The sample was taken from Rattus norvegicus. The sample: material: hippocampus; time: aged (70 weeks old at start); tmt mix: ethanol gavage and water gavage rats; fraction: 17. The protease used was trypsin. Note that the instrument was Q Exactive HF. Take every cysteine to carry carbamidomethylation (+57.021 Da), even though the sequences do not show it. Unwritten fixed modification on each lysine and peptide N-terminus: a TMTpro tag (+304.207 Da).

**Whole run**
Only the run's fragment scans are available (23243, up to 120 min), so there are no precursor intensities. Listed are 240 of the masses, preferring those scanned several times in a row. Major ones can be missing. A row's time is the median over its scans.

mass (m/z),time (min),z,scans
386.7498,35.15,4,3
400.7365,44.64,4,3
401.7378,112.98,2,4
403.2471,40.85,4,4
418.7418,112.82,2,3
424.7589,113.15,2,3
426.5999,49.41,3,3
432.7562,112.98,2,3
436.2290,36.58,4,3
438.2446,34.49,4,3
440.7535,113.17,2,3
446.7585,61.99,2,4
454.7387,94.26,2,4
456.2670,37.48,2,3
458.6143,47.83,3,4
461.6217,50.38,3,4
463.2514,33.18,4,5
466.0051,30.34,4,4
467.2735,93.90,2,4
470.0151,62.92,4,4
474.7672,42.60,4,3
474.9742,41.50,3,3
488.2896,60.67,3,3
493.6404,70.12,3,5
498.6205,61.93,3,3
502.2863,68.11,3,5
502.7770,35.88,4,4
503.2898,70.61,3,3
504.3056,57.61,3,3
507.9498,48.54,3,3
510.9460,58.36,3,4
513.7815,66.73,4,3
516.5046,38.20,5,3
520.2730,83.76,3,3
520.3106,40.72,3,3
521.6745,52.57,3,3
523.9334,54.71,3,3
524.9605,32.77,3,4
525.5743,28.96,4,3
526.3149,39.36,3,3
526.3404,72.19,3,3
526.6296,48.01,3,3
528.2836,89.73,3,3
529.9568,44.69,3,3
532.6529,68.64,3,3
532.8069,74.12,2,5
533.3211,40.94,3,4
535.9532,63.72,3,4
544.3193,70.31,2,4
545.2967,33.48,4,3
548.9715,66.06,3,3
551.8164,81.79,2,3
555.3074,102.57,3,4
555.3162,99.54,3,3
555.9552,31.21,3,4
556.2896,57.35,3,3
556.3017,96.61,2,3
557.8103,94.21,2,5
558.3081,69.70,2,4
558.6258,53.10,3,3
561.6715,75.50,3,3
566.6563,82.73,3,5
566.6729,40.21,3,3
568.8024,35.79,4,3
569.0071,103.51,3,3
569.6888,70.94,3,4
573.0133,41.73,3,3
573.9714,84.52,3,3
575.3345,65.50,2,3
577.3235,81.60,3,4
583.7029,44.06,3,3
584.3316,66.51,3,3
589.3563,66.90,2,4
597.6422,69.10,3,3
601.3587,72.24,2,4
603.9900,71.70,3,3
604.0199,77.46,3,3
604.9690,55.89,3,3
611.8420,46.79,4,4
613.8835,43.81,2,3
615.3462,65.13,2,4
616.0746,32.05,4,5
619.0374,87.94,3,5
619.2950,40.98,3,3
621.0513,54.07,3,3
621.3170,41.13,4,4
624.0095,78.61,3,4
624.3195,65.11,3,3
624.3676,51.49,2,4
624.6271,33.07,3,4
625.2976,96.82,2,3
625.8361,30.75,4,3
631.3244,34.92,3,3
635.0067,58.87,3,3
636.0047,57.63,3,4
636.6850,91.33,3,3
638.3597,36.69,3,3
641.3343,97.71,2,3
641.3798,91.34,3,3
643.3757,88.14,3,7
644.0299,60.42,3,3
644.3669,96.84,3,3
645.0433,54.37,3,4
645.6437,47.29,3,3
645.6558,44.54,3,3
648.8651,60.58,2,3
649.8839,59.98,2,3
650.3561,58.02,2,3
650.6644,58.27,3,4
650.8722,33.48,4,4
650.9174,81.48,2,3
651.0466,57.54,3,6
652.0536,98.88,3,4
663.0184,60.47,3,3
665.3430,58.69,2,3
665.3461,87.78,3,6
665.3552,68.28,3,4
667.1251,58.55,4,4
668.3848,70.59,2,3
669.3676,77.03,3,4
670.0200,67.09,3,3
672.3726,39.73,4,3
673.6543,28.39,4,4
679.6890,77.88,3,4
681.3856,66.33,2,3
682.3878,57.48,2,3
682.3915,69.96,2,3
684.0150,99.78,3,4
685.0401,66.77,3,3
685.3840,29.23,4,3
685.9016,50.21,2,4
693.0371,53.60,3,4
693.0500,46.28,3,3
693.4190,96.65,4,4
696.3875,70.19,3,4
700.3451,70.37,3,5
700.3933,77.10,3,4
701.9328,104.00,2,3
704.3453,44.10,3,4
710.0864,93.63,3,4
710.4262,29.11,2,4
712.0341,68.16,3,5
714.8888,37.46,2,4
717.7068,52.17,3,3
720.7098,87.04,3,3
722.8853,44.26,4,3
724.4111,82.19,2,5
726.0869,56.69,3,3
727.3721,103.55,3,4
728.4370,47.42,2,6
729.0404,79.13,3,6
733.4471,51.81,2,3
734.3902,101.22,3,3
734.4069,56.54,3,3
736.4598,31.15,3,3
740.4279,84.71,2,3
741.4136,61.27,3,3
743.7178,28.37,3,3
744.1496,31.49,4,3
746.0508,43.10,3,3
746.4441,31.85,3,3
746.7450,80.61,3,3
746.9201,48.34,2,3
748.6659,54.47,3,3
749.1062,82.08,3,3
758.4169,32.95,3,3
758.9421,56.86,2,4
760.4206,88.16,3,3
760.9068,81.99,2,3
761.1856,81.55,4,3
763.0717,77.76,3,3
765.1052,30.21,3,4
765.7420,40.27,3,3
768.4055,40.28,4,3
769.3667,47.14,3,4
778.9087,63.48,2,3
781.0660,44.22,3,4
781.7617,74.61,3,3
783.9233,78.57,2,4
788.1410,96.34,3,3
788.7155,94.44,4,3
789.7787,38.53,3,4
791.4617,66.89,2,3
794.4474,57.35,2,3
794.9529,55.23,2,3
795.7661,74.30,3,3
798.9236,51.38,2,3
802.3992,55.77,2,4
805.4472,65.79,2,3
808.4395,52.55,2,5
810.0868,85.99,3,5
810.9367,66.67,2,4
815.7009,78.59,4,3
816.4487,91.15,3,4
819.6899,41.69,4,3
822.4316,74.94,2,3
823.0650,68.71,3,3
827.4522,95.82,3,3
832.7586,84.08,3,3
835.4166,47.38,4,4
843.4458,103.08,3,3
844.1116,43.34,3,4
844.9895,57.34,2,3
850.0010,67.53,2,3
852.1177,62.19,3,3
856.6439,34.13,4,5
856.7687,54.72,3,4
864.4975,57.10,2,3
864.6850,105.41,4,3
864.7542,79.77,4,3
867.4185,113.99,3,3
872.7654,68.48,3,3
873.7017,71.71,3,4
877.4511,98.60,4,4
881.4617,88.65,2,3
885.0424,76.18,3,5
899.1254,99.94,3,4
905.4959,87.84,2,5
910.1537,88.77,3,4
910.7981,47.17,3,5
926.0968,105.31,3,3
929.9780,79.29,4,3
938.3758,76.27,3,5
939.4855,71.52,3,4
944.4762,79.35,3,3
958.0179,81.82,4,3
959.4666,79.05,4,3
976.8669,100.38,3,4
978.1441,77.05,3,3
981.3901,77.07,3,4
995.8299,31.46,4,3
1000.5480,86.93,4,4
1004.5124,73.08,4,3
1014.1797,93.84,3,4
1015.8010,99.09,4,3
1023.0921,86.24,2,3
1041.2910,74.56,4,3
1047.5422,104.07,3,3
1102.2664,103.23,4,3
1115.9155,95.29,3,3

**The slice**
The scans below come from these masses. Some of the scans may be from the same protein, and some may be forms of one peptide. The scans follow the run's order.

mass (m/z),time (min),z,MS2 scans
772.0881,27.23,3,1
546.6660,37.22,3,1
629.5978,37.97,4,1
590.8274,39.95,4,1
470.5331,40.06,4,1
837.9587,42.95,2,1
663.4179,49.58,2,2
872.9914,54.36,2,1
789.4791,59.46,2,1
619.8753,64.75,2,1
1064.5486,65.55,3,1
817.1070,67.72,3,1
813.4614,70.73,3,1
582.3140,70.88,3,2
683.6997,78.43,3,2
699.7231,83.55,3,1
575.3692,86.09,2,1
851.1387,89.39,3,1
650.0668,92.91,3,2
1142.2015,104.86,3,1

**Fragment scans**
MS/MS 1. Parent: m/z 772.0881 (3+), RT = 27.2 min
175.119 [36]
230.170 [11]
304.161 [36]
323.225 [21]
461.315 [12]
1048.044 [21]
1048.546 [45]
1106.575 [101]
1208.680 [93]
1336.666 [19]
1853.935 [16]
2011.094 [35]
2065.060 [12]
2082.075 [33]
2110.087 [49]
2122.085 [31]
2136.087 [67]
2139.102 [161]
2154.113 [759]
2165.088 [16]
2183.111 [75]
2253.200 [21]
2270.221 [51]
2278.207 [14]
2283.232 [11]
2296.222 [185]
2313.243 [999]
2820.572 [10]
Candidate sequences:
* RSPTSTGDTELKEER, 0.90
Source protein: MAP/microtubule affinity-regulating kinase 4 (Mark4, D4A6T9)
Fragment assignments: [(175.119, "y1"), (304.161, "y2"), (461.315, "b1"), (1106.575, "b8"), (1208.680, "y7"), (1336.666, "b10"), (1853.935, "y14"), (2011.094, "b13")]

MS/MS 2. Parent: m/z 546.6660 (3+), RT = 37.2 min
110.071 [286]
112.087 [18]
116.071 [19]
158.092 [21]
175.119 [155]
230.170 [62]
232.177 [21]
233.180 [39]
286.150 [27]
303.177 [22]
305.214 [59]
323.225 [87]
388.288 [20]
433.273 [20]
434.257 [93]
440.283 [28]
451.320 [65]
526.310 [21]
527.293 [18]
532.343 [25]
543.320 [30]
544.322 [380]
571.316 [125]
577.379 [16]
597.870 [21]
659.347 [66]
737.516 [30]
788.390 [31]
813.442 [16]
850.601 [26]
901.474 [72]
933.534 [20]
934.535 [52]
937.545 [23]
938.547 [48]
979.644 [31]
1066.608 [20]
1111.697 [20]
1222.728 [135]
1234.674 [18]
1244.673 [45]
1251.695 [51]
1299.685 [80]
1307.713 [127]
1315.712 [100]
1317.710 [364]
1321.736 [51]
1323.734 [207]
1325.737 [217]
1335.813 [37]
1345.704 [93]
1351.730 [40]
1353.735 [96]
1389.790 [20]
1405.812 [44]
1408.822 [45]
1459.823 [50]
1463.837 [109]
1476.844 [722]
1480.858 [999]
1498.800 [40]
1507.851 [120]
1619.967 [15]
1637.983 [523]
Candidate sequences:
* KLEDQLQR, 0.99
Source protein: Motile sperm domain-containing protein 2 (Mospd2, A0A0G2K8D1)
Fragment assignments: [(112.087, "R-NH3 immonium"), (158.092, "y1-NH3"), (175.119, "y1"), (286.150, "y2-NH3"), (303.177, "y2"), (305.214, "whole tag"), (526.310, "y4-H2O"), (527.293, "y4-NH3"), (544.322, "y4"), (659.347, "y5"), (737.516, "b1"), (788.390, "y6"), (850.601, "b2"), (901.474, "y7"), (979.644, "b3"), (1222.728, "b5"), (1335.813, "b6"), (1637.983, "parent")]

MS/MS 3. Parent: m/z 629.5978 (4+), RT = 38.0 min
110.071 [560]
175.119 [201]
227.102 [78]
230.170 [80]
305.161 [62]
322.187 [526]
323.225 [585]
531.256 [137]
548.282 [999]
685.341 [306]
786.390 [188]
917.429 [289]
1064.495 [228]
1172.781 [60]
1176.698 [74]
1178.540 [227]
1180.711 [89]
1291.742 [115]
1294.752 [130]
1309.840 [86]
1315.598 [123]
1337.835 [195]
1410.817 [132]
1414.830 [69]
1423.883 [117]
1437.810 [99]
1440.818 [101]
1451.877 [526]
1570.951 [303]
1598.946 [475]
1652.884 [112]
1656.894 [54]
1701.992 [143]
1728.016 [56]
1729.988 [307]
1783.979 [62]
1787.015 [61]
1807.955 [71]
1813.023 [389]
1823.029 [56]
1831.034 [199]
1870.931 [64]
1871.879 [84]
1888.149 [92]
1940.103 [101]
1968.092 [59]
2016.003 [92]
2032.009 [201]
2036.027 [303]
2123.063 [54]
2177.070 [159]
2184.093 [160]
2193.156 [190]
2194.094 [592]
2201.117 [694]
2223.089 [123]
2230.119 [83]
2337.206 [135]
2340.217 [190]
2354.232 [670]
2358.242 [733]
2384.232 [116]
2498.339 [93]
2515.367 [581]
Candidate sequences: unassigned

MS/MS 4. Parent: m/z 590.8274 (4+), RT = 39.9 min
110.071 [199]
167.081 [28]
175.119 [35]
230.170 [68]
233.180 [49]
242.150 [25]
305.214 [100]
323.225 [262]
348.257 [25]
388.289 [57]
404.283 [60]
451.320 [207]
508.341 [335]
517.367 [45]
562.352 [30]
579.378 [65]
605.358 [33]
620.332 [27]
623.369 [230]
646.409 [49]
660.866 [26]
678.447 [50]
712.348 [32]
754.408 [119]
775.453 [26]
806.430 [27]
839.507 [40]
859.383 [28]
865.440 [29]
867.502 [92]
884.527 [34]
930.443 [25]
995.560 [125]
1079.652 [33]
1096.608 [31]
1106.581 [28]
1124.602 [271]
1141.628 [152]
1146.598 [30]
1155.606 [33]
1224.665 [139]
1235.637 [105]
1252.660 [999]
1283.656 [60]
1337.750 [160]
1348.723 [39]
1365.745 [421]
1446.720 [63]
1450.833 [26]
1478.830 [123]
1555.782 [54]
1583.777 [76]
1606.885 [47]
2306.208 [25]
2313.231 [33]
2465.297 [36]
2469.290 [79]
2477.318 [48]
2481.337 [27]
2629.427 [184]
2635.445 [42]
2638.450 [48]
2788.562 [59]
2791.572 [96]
Candidate sequences:
* VLEENQEHYHVVQK, 0.99
Source protein: Nuclear pore complex protein Nup107 (Nup107, P52590)
Fragment assignments: [(110.071, "H immonium"), (305.214, "whole tag"), (404.283, "b1"), (451.320, "y1"), (517.367, "b2"), (562.352, "y2-NH3"), (579.378, "y2"), (646.409, "b3"), (678.447, "y3"), (775.453, "b4"), (1146.598, "b7"), (1283.656, "b8"), (1446.720, "b9"), (1555.782, "a10"), (1583.777, "b10")]

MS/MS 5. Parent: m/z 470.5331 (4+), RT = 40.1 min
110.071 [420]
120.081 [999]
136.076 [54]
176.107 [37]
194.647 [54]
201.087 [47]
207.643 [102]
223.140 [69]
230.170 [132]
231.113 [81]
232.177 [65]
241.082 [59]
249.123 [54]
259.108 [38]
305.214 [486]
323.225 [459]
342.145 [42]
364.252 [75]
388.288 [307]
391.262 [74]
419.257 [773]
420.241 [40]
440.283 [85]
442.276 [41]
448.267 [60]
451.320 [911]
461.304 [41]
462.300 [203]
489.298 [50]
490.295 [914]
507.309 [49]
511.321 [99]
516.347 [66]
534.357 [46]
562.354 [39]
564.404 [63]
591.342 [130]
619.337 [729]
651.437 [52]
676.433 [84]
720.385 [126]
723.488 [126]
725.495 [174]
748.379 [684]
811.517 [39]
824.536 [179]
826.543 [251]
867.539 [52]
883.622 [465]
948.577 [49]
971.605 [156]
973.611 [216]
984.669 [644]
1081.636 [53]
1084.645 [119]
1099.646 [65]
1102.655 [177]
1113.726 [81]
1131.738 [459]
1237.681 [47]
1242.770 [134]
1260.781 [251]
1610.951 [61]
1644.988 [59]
Candidate sequences:
* NAEEFTKK, 0.99
Source protein: Ubiquitin-conjugating enzyme E2L 3 (Ube2l3, A0ABK0LLL1)
Fragment assignments: [(120.081, "F immonium"), (201.087, "int. AE"), (231.113, "int. FT-H2O"), (249.123, "int. FT"), (305.214, "whole tag"), (391.262, "a1"), (419.257, "b1"), (451.320, "y1"), (462.300, "a2"), (490.295, "b2"), (516.347, "int. TK-H2O"), (534.357, "int. TK"), (591.342, "a3"), (619.337, "b3"), (720.385, "a4"), (748.379, "b4"), (883.622, "y2"), (984.669, "y3"), (1113.726, "y4-H2O"), (1131.738, "y4"), (1242.770, "y5-H2O"), (1260.781, "y5")]

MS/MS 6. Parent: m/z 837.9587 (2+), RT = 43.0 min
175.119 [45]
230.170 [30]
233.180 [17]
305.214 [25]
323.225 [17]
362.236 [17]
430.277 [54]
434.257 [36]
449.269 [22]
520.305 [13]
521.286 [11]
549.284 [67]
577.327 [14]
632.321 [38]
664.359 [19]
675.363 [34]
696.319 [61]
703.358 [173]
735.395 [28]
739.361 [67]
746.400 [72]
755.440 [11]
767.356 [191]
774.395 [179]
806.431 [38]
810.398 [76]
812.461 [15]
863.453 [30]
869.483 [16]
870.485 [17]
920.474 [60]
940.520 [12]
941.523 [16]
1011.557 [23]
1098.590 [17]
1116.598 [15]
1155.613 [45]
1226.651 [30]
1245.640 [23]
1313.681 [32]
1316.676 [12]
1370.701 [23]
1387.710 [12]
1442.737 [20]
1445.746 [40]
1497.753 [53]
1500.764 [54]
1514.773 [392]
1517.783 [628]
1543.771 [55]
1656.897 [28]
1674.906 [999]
Candidate sequences:
* GSAGSAAGGPVEAAIR, 0.90
Source protein: BolA-like protein 1 (Bola1, A0A8I6AAH7)
Fragment assignments: [(175.119, "y1"), (305.214, "whole tag"), (362.236, "b1"), (430.277, "y4"), (449.269, "b2"), (520.305, "b3"), (577.327, "b4"), (664.359, "b5"), (735.395, "b6"), (755.440, "y7"), (806.431, "b7"), (812.461, "y8"), (863.453, "b8"), (869.483, "y9"), (870.485, "y9 isotope"), (920.474, "b9"), (940.520, "y10"), (1011.557, "y11"), (1098.590, "y12"), (1116.598, "b11"), (1155.613, "y13"), (1226.651, "y14"), (1245.640, "b12"), (1313.681, "y15"), (1316.676, "b13"), (1387.710, "b14"), (1674.906, "parent")]

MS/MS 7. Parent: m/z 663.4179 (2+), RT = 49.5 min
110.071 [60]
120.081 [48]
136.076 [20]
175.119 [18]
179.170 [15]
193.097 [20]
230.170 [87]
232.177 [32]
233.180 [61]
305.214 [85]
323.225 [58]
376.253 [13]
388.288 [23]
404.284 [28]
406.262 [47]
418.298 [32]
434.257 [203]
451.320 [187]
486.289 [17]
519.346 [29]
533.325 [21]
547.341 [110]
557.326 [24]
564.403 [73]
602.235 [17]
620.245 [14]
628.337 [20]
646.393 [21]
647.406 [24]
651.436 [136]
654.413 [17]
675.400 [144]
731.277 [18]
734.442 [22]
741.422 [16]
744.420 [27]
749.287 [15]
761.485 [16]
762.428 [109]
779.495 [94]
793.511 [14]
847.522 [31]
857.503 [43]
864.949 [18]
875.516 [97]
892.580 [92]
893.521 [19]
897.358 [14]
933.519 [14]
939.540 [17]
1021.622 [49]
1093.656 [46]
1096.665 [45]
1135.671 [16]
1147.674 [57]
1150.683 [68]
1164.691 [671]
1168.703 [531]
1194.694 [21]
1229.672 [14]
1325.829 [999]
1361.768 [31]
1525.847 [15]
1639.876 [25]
Candidate sequences:
* LDAASLK, 0.95
Source protein: Pre-mRNA-splicing factor ATP-dependent RNA helicase DHX16 (Dhx16, A0A9K3Y7B8)
Fragment assignments: [(305.214, "whole tag"), (418.298, "b1"), (451.320, "y1"), (533.325, "b2"), (564.403, "y2"), (647.406, "a4"), (651.436, "y3"), (654.413, "parent-H2O++"), (675.400, "b4"), (734.442, "a5"), (744.420, "b5-H2O"), (762.428, "b5"), (793.511, "y5"), (847.522, "a6"), (857.503, "b6-H2O"), (875.516, "b6"), (1325.829, "parent")]

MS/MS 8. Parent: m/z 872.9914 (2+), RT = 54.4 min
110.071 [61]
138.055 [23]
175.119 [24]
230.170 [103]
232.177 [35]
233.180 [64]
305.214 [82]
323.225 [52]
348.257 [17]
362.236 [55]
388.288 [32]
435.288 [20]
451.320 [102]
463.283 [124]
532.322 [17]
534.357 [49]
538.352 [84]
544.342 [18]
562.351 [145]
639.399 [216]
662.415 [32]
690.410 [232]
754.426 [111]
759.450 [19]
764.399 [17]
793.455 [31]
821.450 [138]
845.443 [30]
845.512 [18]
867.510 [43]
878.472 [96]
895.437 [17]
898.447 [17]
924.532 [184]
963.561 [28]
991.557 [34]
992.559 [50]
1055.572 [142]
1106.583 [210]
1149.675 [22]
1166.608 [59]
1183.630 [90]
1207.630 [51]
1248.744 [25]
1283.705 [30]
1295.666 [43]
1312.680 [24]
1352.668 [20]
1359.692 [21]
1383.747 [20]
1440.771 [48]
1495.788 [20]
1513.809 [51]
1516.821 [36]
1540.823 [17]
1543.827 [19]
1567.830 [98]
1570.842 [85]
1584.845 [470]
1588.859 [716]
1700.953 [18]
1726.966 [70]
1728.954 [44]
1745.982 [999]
Candidate sequences:
* GTVQMGLDTSK, 0.99
Source protein: Perilipin 4 (Plin4, M0R7S5)
Fragment assignments: [(305.214, "whole tag"), (362.236, "b1"), (435.288, "a2"), (451.320, "y1"), (463.283, "b2"), (534.357, "a3"), (538.352, "y2"), (544.342, "b3-H2O"), (562.351, "b3"), (639.399, "y3"), (662.415, "a4"), (690.410, "b4"), (754.426, "y4"), (793.455, "a5"), (821.450, "b5"), (867.510, "y5"), (878.472, "b6"), (924.532, "y6"), (963.561, "a7"), (991.557, "b7"), (1055.572, "y7"), (1106.583, "b8"), (1166.608, "y8-NH3"), (1183.630, "y8"), (1207.630, "b9"), (1383.747, "y10")]

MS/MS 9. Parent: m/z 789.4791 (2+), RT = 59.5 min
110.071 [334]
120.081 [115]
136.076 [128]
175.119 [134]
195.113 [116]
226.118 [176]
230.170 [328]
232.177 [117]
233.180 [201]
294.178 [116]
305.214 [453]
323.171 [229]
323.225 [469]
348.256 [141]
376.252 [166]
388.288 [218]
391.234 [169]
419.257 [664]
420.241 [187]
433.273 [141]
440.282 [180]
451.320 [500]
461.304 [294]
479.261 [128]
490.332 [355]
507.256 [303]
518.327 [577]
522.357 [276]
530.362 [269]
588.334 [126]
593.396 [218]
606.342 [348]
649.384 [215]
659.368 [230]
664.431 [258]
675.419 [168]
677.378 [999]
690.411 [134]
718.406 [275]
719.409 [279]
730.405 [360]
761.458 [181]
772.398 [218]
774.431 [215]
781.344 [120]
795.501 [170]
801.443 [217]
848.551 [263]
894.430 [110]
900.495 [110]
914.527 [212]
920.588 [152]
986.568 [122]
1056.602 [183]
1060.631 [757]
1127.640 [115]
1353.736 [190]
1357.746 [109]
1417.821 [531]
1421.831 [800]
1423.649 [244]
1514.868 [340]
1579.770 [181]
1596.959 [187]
Candidate sequences:
* NVPDALAAAK, 0.99
Source protein: PH domain leucine-rich repeat protein phosphatase 1 (Phlpp1, Q9WTR8)
Fragment assignments: [(305.214, "whole tag"), (419.257, "b1"), (451.320, "y1"), (490.332, "a2"), (518.327, "b2"), (522.357, "y2"), (593.396, "y3"), (664.431, "y4"), (730.405, "b4"), (801.443, "b5"), (848.551, "y6"), (914.527, "b6"), (1056.602, "b8"), (1060.631, "y8"), (1127.640, "b9")]

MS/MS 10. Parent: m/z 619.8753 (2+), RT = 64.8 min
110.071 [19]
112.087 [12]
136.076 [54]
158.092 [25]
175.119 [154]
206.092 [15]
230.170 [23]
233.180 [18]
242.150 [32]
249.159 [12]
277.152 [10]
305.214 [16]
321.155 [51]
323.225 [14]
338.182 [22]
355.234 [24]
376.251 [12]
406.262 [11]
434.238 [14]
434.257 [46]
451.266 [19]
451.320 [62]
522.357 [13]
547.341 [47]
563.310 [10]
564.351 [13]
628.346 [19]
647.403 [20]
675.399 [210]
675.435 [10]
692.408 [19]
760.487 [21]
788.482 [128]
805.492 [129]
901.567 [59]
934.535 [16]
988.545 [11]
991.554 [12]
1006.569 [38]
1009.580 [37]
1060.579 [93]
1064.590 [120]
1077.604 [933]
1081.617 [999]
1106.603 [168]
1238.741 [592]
Candidate sequences:
* ELQILYR, 0.99
Source protein: Kv channel-interacting protein 4 (Kcnip4, Q99MG9)
Fragment assignments: [(112.087, "R-NH3 immonium"), (136.076, "Y immonium"), (158.092, "y1-NH3"), (175.119, "y1"), (305.214, "whole tag"), (321.155, "y2-NH3"), (338.182, "y2"), (355.234, "int. LQI"), (406.262, "a1"), (434.238, "y3-NH3"), (434.257, "b1"), (451.266, "y3"), (547.341, "b2"), (564.351, "y4"), (647.403, "a3"), (675.399, "b3"), (692.408, "y5"), (760.487, "a4"), (788.482, "b4"), (805.492, "y6"), (901.567, "b5"), (1238.741, "parent")]

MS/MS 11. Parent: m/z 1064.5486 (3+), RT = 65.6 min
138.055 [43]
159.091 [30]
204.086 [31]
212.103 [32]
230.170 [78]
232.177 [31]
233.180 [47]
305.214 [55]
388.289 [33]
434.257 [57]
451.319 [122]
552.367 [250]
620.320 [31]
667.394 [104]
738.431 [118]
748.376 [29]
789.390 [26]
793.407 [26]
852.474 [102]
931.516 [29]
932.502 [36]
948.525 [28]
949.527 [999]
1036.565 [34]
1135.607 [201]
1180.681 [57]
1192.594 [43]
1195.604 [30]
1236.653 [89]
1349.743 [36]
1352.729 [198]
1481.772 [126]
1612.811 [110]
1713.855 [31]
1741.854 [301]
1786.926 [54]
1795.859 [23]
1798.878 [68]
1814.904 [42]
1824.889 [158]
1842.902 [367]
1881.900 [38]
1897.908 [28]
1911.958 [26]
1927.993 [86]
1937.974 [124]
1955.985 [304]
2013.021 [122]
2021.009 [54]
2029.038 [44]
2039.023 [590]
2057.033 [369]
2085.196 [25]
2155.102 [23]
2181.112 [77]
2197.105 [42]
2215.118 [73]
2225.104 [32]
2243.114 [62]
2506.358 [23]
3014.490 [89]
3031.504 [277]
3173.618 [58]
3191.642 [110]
Candidate sequences:
* EGEQKGDEMETLTWPNADTK, 0.99
Source protein: Sodium-dependent phosphate transporter 1 (Slc20a1, Q9JJP0)
Fragment assignments: [(159.091, "W immonium"), (212.103, "int. PN"), (305.214, "whole tag"), (434.257, "b1"), (451.319, "y1"), (552.367, "y2"), (620.320, "b3"), (667.394, "y3"), (738.431, "y4"), (748.376, "b4"), (852.474, "y5"), (931.516, "y6-H2O"), (932.502, "y6-NH3"), (949.527, "y6"), (1135.607, "y7"), (1180.681, "b5"), (1236.653, "y8"), (1349.743, "y9"), (1352.729, "b7"), (1481.772, "b8"), (1612.811, "b9"), (1713.855, "a10"), (1741.854, "b10"), (1814.904, "a11"), (1824.889, "b11-H2O"), (1842.902, "b11"), (1927.993, "a12"), (1937.974, "b12-H2O"), (1955.985, "b12"), (2029.038, "a13"), (2039.023, "b13-H2O"), (2057.033, "b13"), (2215.118, "a14"), (2225.104, "b14-H2O"), (2243.114, "b14"), (3191.642, "parent")]

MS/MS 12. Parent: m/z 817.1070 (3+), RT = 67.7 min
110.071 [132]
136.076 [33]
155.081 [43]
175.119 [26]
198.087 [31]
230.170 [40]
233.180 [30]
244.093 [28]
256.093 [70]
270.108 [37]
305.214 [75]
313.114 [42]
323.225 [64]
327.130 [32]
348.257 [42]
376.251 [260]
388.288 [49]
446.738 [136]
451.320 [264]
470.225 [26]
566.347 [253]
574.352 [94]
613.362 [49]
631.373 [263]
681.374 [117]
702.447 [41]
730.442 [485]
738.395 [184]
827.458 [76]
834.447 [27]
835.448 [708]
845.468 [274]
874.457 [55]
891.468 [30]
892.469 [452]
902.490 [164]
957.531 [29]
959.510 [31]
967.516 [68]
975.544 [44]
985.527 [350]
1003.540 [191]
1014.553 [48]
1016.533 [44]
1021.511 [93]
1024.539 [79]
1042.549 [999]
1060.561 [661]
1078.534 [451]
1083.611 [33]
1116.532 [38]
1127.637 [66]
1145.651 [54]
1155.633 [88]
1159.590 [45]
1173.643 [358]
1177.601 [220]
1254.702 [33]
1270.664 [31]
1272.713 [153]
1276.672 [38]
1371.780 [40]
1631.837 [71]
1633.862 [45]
Candidate sequences:
* APTGVDGTGLVVGEGPGDDK, 0.99
Source protein: PH domain leucine-rich repeat protein phosphatase 1 (Phlpp1, Q9WTR8)
Fragment assignments: [(155.081, "int. GP"), (244.093, "int. GEG"), (270.108, "int. PGD"), (305.214, "whole tag"), (327.130, "int. GPGD"), (348.257, "a1"), (376.251, "b1"), (446.738, "y6++"), (451.320, "y1"), (470.225, "int. PTGVD"), (566.347, "y2"), (574.352, "b3"), (613.362, "b4-H2O"), (631.373, "b4"), (681.374, "y3"), (702.447, "a5"), (730.442, "b5"), (738.395, "y4"), (827.458, "b6-H2O"), (835.448, "y5"), (845.468, "b6"), (874.457, "y6-H2O"), (892.469, "y6"), (902.490, "b7"), (975.544, "a8"), (985.527, "b8-H2O"), (1003.540, "b8"), (1021.511, "y7"), (1042.549, "b9-H2O"), (1060.561, "b9"), (1078.534, "y8"), (1145.651, "a10"), (1155.633, "b10-H2O"), (1159.590, "y9-H2O"), (1173.643, "b10"), (1177.601, "y9"), (1254.702, "b11-H2O"), (1272.713, "b11"), (1276.672, "y10"), (1371.780, "b12")]

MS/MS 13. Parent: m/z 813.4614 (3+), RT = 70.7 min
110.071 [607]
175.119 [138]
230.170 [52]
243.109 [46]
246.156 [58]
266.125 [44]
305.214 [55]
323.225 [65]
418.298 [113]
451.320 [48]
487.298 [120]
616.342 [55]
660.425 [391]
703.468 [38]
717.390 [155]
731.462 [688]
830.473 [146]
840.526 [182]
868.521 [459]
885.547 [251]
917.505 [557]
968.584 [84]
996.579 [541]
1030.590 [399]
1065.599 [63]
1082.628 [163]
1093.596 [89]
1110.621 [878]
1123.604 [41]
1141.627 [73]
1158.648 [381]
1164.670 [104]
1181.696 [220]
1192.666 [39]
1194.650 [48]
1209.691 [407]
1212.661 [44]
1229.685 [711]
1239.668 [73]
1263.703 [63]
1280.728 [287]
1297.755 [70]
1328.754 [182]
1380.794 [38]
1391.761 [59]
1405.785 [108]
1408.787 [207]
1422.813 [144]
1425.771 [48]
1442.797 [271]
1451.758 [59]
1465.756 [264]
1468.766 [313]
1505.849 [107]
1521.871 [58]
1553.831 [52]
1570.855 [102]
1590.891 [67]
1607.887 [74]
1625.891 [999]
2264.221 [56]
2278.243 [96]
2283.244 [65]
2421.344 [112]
Candidate sequences:
* ILEAHQNVAQLSLTEAQLR, 0.99
Source protein: FERM domain containing kindlin 3 (Fermt3, B2GVB9)
Fragment assignments: [(110.071, "H immonium"), (175.119, "y1"), (243.109, "int. QN"), (266.125, "int. HQ"), (305.214, "whole tag"), (418.298, "b1"), (487.298, "y4"), (616.342, "y5"), (660.425, "b3"), (703.468, "a4"), (717.390, "y6"), (731.462, "b4"), (830.473, "y7"), (840.526, "a5"), (868.521, "b5"), (917.505, "y8"), (968.584, "a6"), (996.579, "b6"), (1030.590, "y9"), (1082.628, "a7"), (1093.596, "b7-NH3"), (1110.621, "b7"), (1141.627, "y10-NH3"), (1158.648, "y10"), (1181.696, "a8"), (1192.666, "b8-NH3"), (1209.691, "b8"), (1212.661, "y11-NH3"), (1229.685, "y11"), (1263.703, "b9-NH3"), (1280.728, "b9"), (1328.754, "y12"), (1380.794, "a10"), (1391.761, "b10-NH3"), (1408.787, "b10"), (1425.771, "y13-NH3"), (1442.797, "y13"), (1521.871, "b11"), (1553.831, "y14-NH3"), (1570.855, "y14"), (1590.891, "b12-H2O")]

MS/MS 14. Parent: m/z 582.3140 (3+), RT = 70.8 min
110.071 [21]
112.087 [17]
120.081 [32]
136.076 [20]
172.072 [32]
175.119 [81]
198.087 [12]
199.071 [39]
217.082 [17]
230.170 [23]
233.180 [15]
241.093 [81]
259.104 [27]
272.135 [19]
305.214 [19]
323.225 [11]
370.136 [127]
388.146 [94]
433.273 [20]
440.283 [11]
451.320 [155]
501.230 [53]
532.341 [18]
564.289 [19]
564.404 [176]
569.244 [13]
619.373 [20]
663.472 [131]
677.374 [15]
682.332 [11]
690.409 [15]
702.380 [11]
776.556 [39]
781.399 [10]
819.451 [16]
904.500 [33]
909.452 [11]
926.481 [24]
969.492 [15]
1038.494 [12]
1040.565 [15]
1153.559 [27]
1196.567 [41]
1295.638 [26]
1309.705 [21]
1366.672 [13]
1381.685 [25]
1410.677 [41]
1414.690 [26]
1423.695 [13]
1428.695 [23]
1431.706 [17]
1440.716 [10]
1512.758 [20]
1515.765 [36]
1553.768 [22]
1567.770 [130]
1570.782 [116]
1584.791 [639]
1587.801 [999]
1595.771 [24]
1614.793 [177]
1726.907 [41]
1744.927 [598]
Candidate sequences:
* GAVSAEQVIAGFNR, carrying a sodium ion in place of a proton (+21.982 Da) at an undetermined site, 0.40
Source protein: Prefoldin subunit 2 (Pfdn2, B0BN18), if the peptide is right
Fragment assignments: [(112.087, "R-NH3 immonium"), (120.081, "F immonium"), (175.119, "y1"), (272.135, "y2-NH3"), (305.214, "whole tag"), (433.273, "b2"), (532.341, "b3"), (564.289, "y5"), (619.373, "b4"), (677.374, "y6"), (690.409, "b5"), (904.500, "y8"), (969.492, "b7"), (1038.494, "y9-NH3"), (1196.567, "y11-NH3"), (1295.638, "y12-NH3"), (1309.705, "b11"), (1366.672, "y13-NH3"), (1744.927, "parent")]

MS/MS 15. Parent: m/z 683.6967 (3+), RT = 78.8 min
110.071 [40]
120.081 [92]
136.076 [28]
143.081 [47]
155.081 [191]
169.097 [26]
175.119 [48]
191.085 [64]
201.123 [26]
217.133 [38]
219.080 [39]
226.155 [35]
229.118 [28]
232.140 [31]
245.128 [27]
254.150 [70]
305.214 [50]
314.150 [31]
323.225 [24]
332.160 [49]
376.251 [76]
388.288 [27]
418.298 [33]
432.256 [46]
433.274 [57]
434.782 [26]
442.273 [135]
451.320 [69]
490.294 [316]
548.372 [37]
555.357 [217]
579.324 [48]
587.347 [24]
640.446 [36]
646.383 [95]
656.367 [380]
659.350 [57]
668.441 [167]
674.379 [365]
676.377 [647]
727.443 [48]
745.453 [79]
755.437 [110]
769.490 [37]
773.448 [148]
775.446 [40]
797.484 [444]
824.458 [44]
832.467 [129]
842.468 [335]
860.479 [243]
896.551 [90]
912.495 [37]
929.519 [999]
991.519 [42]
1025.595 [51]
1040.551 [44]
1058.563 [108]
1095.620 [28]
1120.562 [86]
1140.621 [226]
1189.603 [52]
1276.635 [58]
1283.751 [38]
Candidate sequences:
* AGGPSVSMEPGVPFSIGR, 0.99
Source protein: DM1 locus, WD repeat containing (Dmwd, F1M3D2)
Fragment assignments: [(120.081, "F immonium"), (155.081, "int. GP"), (175.119, "y1"), (191.085, "int. SM-CO"), (201.123, "int. SI"), (217.133, "int. PF-CO"), (219.080, "int. SM"), (232.140, "y2"), (245.128, "int. PF"), (254.150, "int. PGV"), (305.214, "whole tag"), (314.150, "int. PFS-H2O"), (332.160, "int. PFS"), (376.251, "b1"), (432.256, "y4"), (433.274, "b2"), (490.294, "b3"), (579.324, "y5"), (587.347, "b4"), (646.383, "a5"), (656.367, "b5-H2O"), (659.350, "y6-NH3"), (674.379, "b5"), (676.377, "y6"), (745.453, "a6"), (755.437, "b6-H2O"), (773.448, "b6"), (775.446, "y7"), (832.467, "y8"), (842.468, "b7-H2O"), (860.479, "b7"), (912.495, "y9-NH3"), (929.519, "y9"), (991.519, "b8"), (1040.551, "y10-H2O"), (1058.563, "y10"), (1120.562, "b9"), (1189.603, "y11"), (1276.635, "y12")]

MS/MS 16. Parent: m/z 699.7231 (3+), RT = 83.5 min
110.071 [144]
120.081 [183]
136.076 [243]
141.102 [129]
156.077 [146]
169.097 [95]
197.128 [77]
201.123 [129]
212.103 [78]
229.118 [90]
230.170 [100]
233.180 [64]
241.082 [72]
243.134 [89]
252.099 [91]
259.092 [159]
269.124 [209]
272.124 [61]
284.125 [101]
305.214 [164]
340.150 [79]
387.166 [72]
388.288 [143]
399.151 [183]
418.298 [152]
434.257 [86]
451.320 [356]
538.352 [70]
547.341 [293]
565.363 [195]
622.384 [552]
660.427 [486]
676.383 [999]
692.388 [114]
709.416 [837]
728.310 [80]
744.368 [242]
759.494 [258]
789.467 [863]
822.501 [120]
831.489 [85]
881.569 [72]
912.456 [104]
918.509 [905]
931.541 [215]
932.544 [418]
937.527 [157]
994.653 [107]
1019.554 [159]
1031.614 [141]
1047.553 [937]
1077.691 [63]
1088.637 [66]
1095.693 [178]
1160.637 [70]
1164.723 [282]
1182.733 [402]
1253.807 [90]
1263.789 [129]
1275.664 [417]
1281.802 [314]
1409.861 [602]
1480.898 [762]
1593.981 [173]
Candidate sequences:
* LEELEEIDISGNK, 0.99
Source protein: PH domain leucine-rich repeat protein phosphatase 1 (Phlpp1, Q9WTR8)
Fragment assignments: [(201.123, "int. IS"), (229.118, "int. ID"), (241.082, "int. EE-H2O"), (243.134, "int. EL"), (259.092, "int. EE"), (305.214, "whole tag"), (418.298, "b1"), (451.320, "y1"), (547.341, "b2"), (565.363, "y2"), (622.384, "y3"), (676.383, "b3"), (692.388, "y4-NH3"), (709.416, "y4"), (789.467, "b4"), (822.501, "y5"), (918.509, "b5"), (937.527, "y6"), (1019.554, "a6"), (1047.553, "b6"), (1160.637, "b7"), (1275.664, "b8")]

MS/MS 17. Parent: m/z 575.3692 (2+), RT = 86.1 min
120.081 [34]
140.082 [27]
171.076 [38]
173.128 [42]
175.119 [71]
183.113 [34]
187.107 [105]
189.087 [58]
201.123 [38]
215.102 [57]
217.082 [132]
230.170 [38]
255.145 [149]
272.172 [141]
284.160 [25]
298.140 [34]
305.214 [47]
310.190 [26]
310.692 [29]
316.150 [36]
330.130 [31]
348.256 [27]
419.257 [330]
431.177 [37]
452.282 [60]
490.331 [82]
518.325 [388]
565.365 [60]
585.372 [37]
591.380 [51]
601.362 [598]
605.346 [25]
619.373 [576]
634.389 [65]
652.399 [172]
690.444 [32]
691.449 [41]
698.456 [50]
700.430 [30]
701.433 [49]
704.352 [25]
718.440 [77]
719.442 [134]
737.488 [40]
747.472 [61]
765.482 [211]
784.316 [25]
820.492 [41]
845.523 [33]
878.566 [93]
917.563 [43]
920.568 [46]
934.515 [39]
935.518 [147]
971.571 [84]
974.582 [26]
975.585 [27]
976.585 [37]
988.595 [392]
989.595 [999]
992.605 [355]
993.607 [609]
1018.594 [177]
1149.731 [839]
Candidate sequences:
* FLSILPR, 0.75
* FLSLIPR, 0.15
Source protein: FHF complex subunit HOOK-interacting protein 1B (Fhip1b, Q66H54)
Fragment assignments, assuming the first: [(120.081, "F immonium"), (175.119, "y1"), (255.145, "y2-NH3"), (272.172, "y2"), (305.214, "whole tag"), (452.282, "b1"), (565.365, "b2"), (585.372, "y5"), (634.389, "b3-H2O"), (652.399, "b3"), (698.456, "y6"), (737.488, "a4"), (747.472, "b4-H2O"), (765.482, "b4"), (878.566, "b5"), (1149.731, "parent")]

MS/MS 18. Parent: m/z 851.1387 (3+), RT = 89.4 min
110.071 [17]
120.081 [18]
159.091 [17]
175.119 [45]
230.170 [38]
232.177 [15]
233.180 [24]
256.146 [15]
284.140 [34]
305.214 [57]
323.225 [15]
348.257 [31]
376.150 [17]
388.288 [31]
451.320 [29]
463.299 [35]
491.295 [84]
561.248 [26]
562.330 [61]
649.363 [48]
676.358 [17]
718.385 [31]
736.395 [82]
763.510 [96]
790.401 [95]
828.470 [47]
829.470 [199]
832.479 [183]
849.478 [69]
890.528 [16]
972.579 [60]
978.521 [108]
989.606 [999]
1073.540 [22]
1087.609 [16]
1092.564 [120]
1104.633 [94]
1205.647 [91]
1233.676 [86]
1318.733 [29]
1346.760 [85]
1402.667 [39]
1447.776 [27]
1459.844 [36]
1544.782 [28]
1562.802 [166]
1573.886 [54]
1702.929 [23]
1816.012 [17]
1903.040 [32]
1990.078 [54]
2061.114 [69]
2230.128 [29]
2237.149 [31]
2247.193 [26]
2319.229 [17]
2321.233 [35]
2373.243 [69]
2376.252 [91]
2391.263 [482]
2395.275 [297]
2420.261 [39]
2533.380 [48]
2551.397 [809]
Candidate sequences:
* WASSLENLLEDPEGVKR, 0.99
Source protein: Regulator of G-protein signaling 10 (Rgs10, P49806)
Fragment assignments: [(159.091, "W immonium"), (175.119, "y1"), (305.214, "whole tag"), (463.299, "a1"), (491.295, "b1"), (562.330, "b2"), (649.363, "b3"), (718.385, "b4-H2O"), (736.395, "b4"), (763.510, "y4"), (849.478, "b5"), (972.579, "y6-NH3"), (978.521, "b6"), (989.606, "y6"), (1087.609, "y7-NH3"), (1092.564, "b7"), (1104.633, "y7"), (1205.647, "b8"), (1233.676, "y8"), (1318.733, "b9"), (1346.760, "y9"), (1447.776, "b10"), (1459.844, "y10"), (1544.782, "b11-H2O"), (1562.802, "b11"), (1573.886, "y11"), (1702.929, "y12"), (1816.012, "y13"), (1903.040, "y14"), (1990.078, "y15"), (2061.114, "y16"), (2551.397, "parent")]

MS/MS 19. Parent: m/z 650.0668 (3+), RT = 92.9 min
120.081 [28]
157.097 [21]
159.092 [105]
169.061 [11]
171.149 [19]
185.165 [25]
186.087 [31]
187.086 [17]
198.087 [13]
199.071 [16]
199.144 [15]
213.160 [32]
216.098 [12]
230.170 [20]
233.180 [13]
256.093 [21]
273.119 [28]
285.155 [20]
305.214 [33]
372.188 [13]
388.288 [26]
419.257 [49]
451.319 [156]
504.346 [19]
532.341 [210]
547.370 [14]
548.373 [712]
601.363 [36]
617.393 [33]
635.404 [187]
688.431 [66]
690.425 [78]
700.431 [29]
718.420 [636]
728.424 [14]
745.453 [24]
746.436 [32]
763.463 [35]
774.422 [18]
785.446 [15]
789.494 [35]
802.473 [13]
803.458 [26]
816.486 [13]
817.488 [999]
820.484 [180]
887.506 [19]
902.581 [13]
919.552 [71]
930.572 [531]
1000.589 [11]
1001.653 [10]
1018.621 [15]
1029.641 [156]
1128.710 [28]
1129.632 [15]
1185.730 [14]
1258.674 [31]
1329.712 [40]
Candidate sequences:
* NLWVLVVGQSPK, 0.99
Source protein: Carboxypeptidase M (Cpm, A6IGT0)
Fragment assignments: [(157.097, "int. VG"), (159.092, "W immonium"), (171.149, "int. VV-CO"), (185.165, "int. VL-CO"), (186.087, "int. GQ"), (198.087, "int. QS-H2O"), (199.144, "int. VV"), (213.160, "int. VL"), (216.098, "int. QS"), (273.119, "int. GQS"), (285.155, "int. VGQ"), (305.214, "whole tag"), (372.188, "int. VGQS"), (419.257, "b1"), (451.319, "y1"), (504.346, "a2"), (532.341, "b2"), (548.373, "y2"), (617.393, "y3-H2O"), (635.404, "y3"), (690.425, "a3"), (718.420, "b3"), (745.453, "y4-H2O"), (746.436, "y4-NH3"), (763.463, "y4"), (789.494, "a4"), (802.473, "y5-H2O"), (803.458, "y5-NH3"), (817.488, "b4"), (820.484, "y5"), (902.581, "a5"), (919.552, "y6"), (930.572, "b5"), (1018.621, "y7"), (1029.641, "b6"), (1128.710, "b7"), (1185.730, "b8")]

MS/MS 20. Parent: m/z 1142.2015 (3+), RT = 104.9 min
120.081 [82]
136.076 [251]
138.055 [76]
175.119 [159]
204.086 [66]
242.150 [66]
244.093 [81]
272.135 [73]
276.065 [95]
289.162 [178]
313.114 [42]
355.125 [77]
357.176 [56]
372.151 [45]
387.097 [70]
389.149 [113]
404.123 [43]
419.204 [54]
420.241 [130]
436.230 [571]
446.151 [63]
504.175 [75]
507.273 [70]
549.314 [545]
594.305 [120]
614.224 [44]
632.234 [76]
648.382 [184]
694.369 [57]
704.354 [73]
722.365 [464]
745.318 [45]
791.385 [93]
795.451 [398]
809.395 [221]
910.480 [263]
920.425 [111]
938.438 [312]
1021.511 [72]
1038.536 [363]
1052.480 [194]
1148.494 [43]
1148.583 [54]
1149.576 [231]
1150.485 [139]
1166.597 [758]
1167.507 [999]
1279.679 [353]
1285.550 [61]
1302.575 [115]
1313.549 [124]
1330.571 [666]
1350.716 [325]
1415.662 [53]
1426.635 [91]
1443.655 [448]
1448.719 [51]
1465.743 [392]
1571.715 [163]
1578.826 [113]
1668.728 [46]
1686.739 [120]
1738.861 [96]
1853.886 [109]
Candidate sequences:
* DSSQSENDYLQDCLDAIQQDFVIFNR, 0.99
Source protein: Serine/threonine-protein kinase 32C (Stk32c, D4A3D9)
Fragment assignments: [(120.081, "F immonium"), (136.076, "Y immonium"), (175.119, "y1"), (242.150, "int. LQ"), (244.093, "int. EN"), (272.135, "y2-NH3"), (276.065, "int. DC"), (289.162, "y2"), (357.176, "int. LQD"), (372.151, "int. QQD"), (389.149, "int. DCL"), (404.123, "int. QDC"), (419.204, "y3-NH3"), (420.241, "b1"), (436.230, "y3"), (446.151, "int. SEND"), (504.175, "int. DCLD"), (507.273, "b2"), (549.314, "y4"), (594.305, "b3"), (648.382, "y5"), (694.369, "a4"), (704.354, "b4-H2O"), (722.365, "b4"), (791.385, "b5-H2O"), (795.451, "y6"), (809.395, "b5"), (910.480, "y7"), (920.425, "b6-H2O"), (938.438, "b6"), (1021.511, "y8-NH3"), (1038.536, "y8"), (1052.480, "b7"), (1148.583, "y9-H2O"), (1149.576, "y9-NH3"), (1150.485, "b8-NH3"), (1166.597, "y9"), (1167.507, "b8"), (1279.679, "y10"), (1302.575, "a9"), (1313.549, "b9-NH3"), (1330.571, "b9"), (1350.716, "y11"), (1415.662, "a10"), (1426.635, "b10-NH3"), (1443.655, "b10"), (1448.719, "y12-NH3"), (1465.743, "y12"), (1571.715, "b11"), (1578.826, "y13"), (1668.728, "b12-H2O"), (1686.739, "b12"), (1738.861, "y14"), (1853.886, "y15")]

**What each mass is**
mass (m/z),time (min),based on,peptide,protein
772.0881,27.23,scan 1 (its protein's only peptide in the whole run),RSPTSTGDTELKEER,Mark4 (rests on one peptide)
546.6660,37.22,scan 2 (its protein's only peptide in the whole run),KLEDQLQR,Mospd2 (rests on one peptide)
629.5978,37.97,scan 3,unknown,-
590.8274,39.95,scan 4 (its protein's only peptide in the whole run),VLEENQEHYHVVQK,Nup107 (rests on one peptide)
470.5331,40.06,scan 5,NAEEFTKK,Ube2l3
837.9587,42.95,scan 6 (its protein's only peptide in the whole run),GSAGSAAGGPVEAAIR,Bola1 (rests on one peptide)
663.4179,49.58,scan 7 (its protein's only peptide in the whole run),LDAASLK,Dhx16 (rests on one peptide)
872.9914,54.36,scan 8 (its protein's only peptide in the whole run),GTVQMGLDTSK,Plin4 (rests on one peptide)
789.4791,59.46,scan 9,NVPDALAAAK,Phlpp1
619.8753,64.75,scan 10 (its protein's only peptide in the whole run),ELQILYR,Kcnip4 (rests on one peptide)
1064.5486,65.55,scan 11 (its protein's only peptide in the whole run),EGEQKGDEMETLTWPNADTK,Slc20a1 (rests on one peptide)
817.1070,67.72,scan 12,APTGVDGTGLVVGEGPGDDK,Phlpp1
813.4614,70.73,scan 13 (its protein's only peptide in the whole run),ILEAHQNVAQLSLTEAQLR,Fermt3 (rests on one peptide)
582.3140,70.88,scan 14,GAVSAEQVIAGFNR with a sodium ion in place of a proton (+21.982 Da); the site is not settled (only a guess),"Pfdn2, if the peptide is right"
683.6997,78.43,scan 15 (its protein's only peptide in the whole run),AGGPSVSMEPGVPFSIGR,Dmwd (rests on one peptide)
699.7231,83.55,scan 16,LEELEEIDISGNK,Phlpp1
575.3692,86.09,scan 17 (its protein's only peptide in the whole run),FLSILPR (I or L uncertain),Fhip1b (rests on one peptide)
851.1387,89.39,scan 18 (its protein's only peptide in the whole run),WASSLENLLEDPEGVKR,Rgs10 (rests on one peptide)
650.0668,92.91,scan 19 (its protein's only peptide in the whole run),NLWVLVVGQSPK,Cpm (rests on one peptide)
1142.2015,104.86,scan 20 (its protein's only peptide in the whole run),DSSQSENDYLQDCLDAIQQDFVIFNR,Stk32c (rests on one peptide)

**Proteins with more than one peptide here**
- Scans 9, 12 and 16: 3 peptides of PH domain leucine-rich repeat protein phosphatase 1 (Phlpp1, Q9WTR8). These scans cover residues 385-404, 1022-1034 and 1354-1363 of its 1696 residues.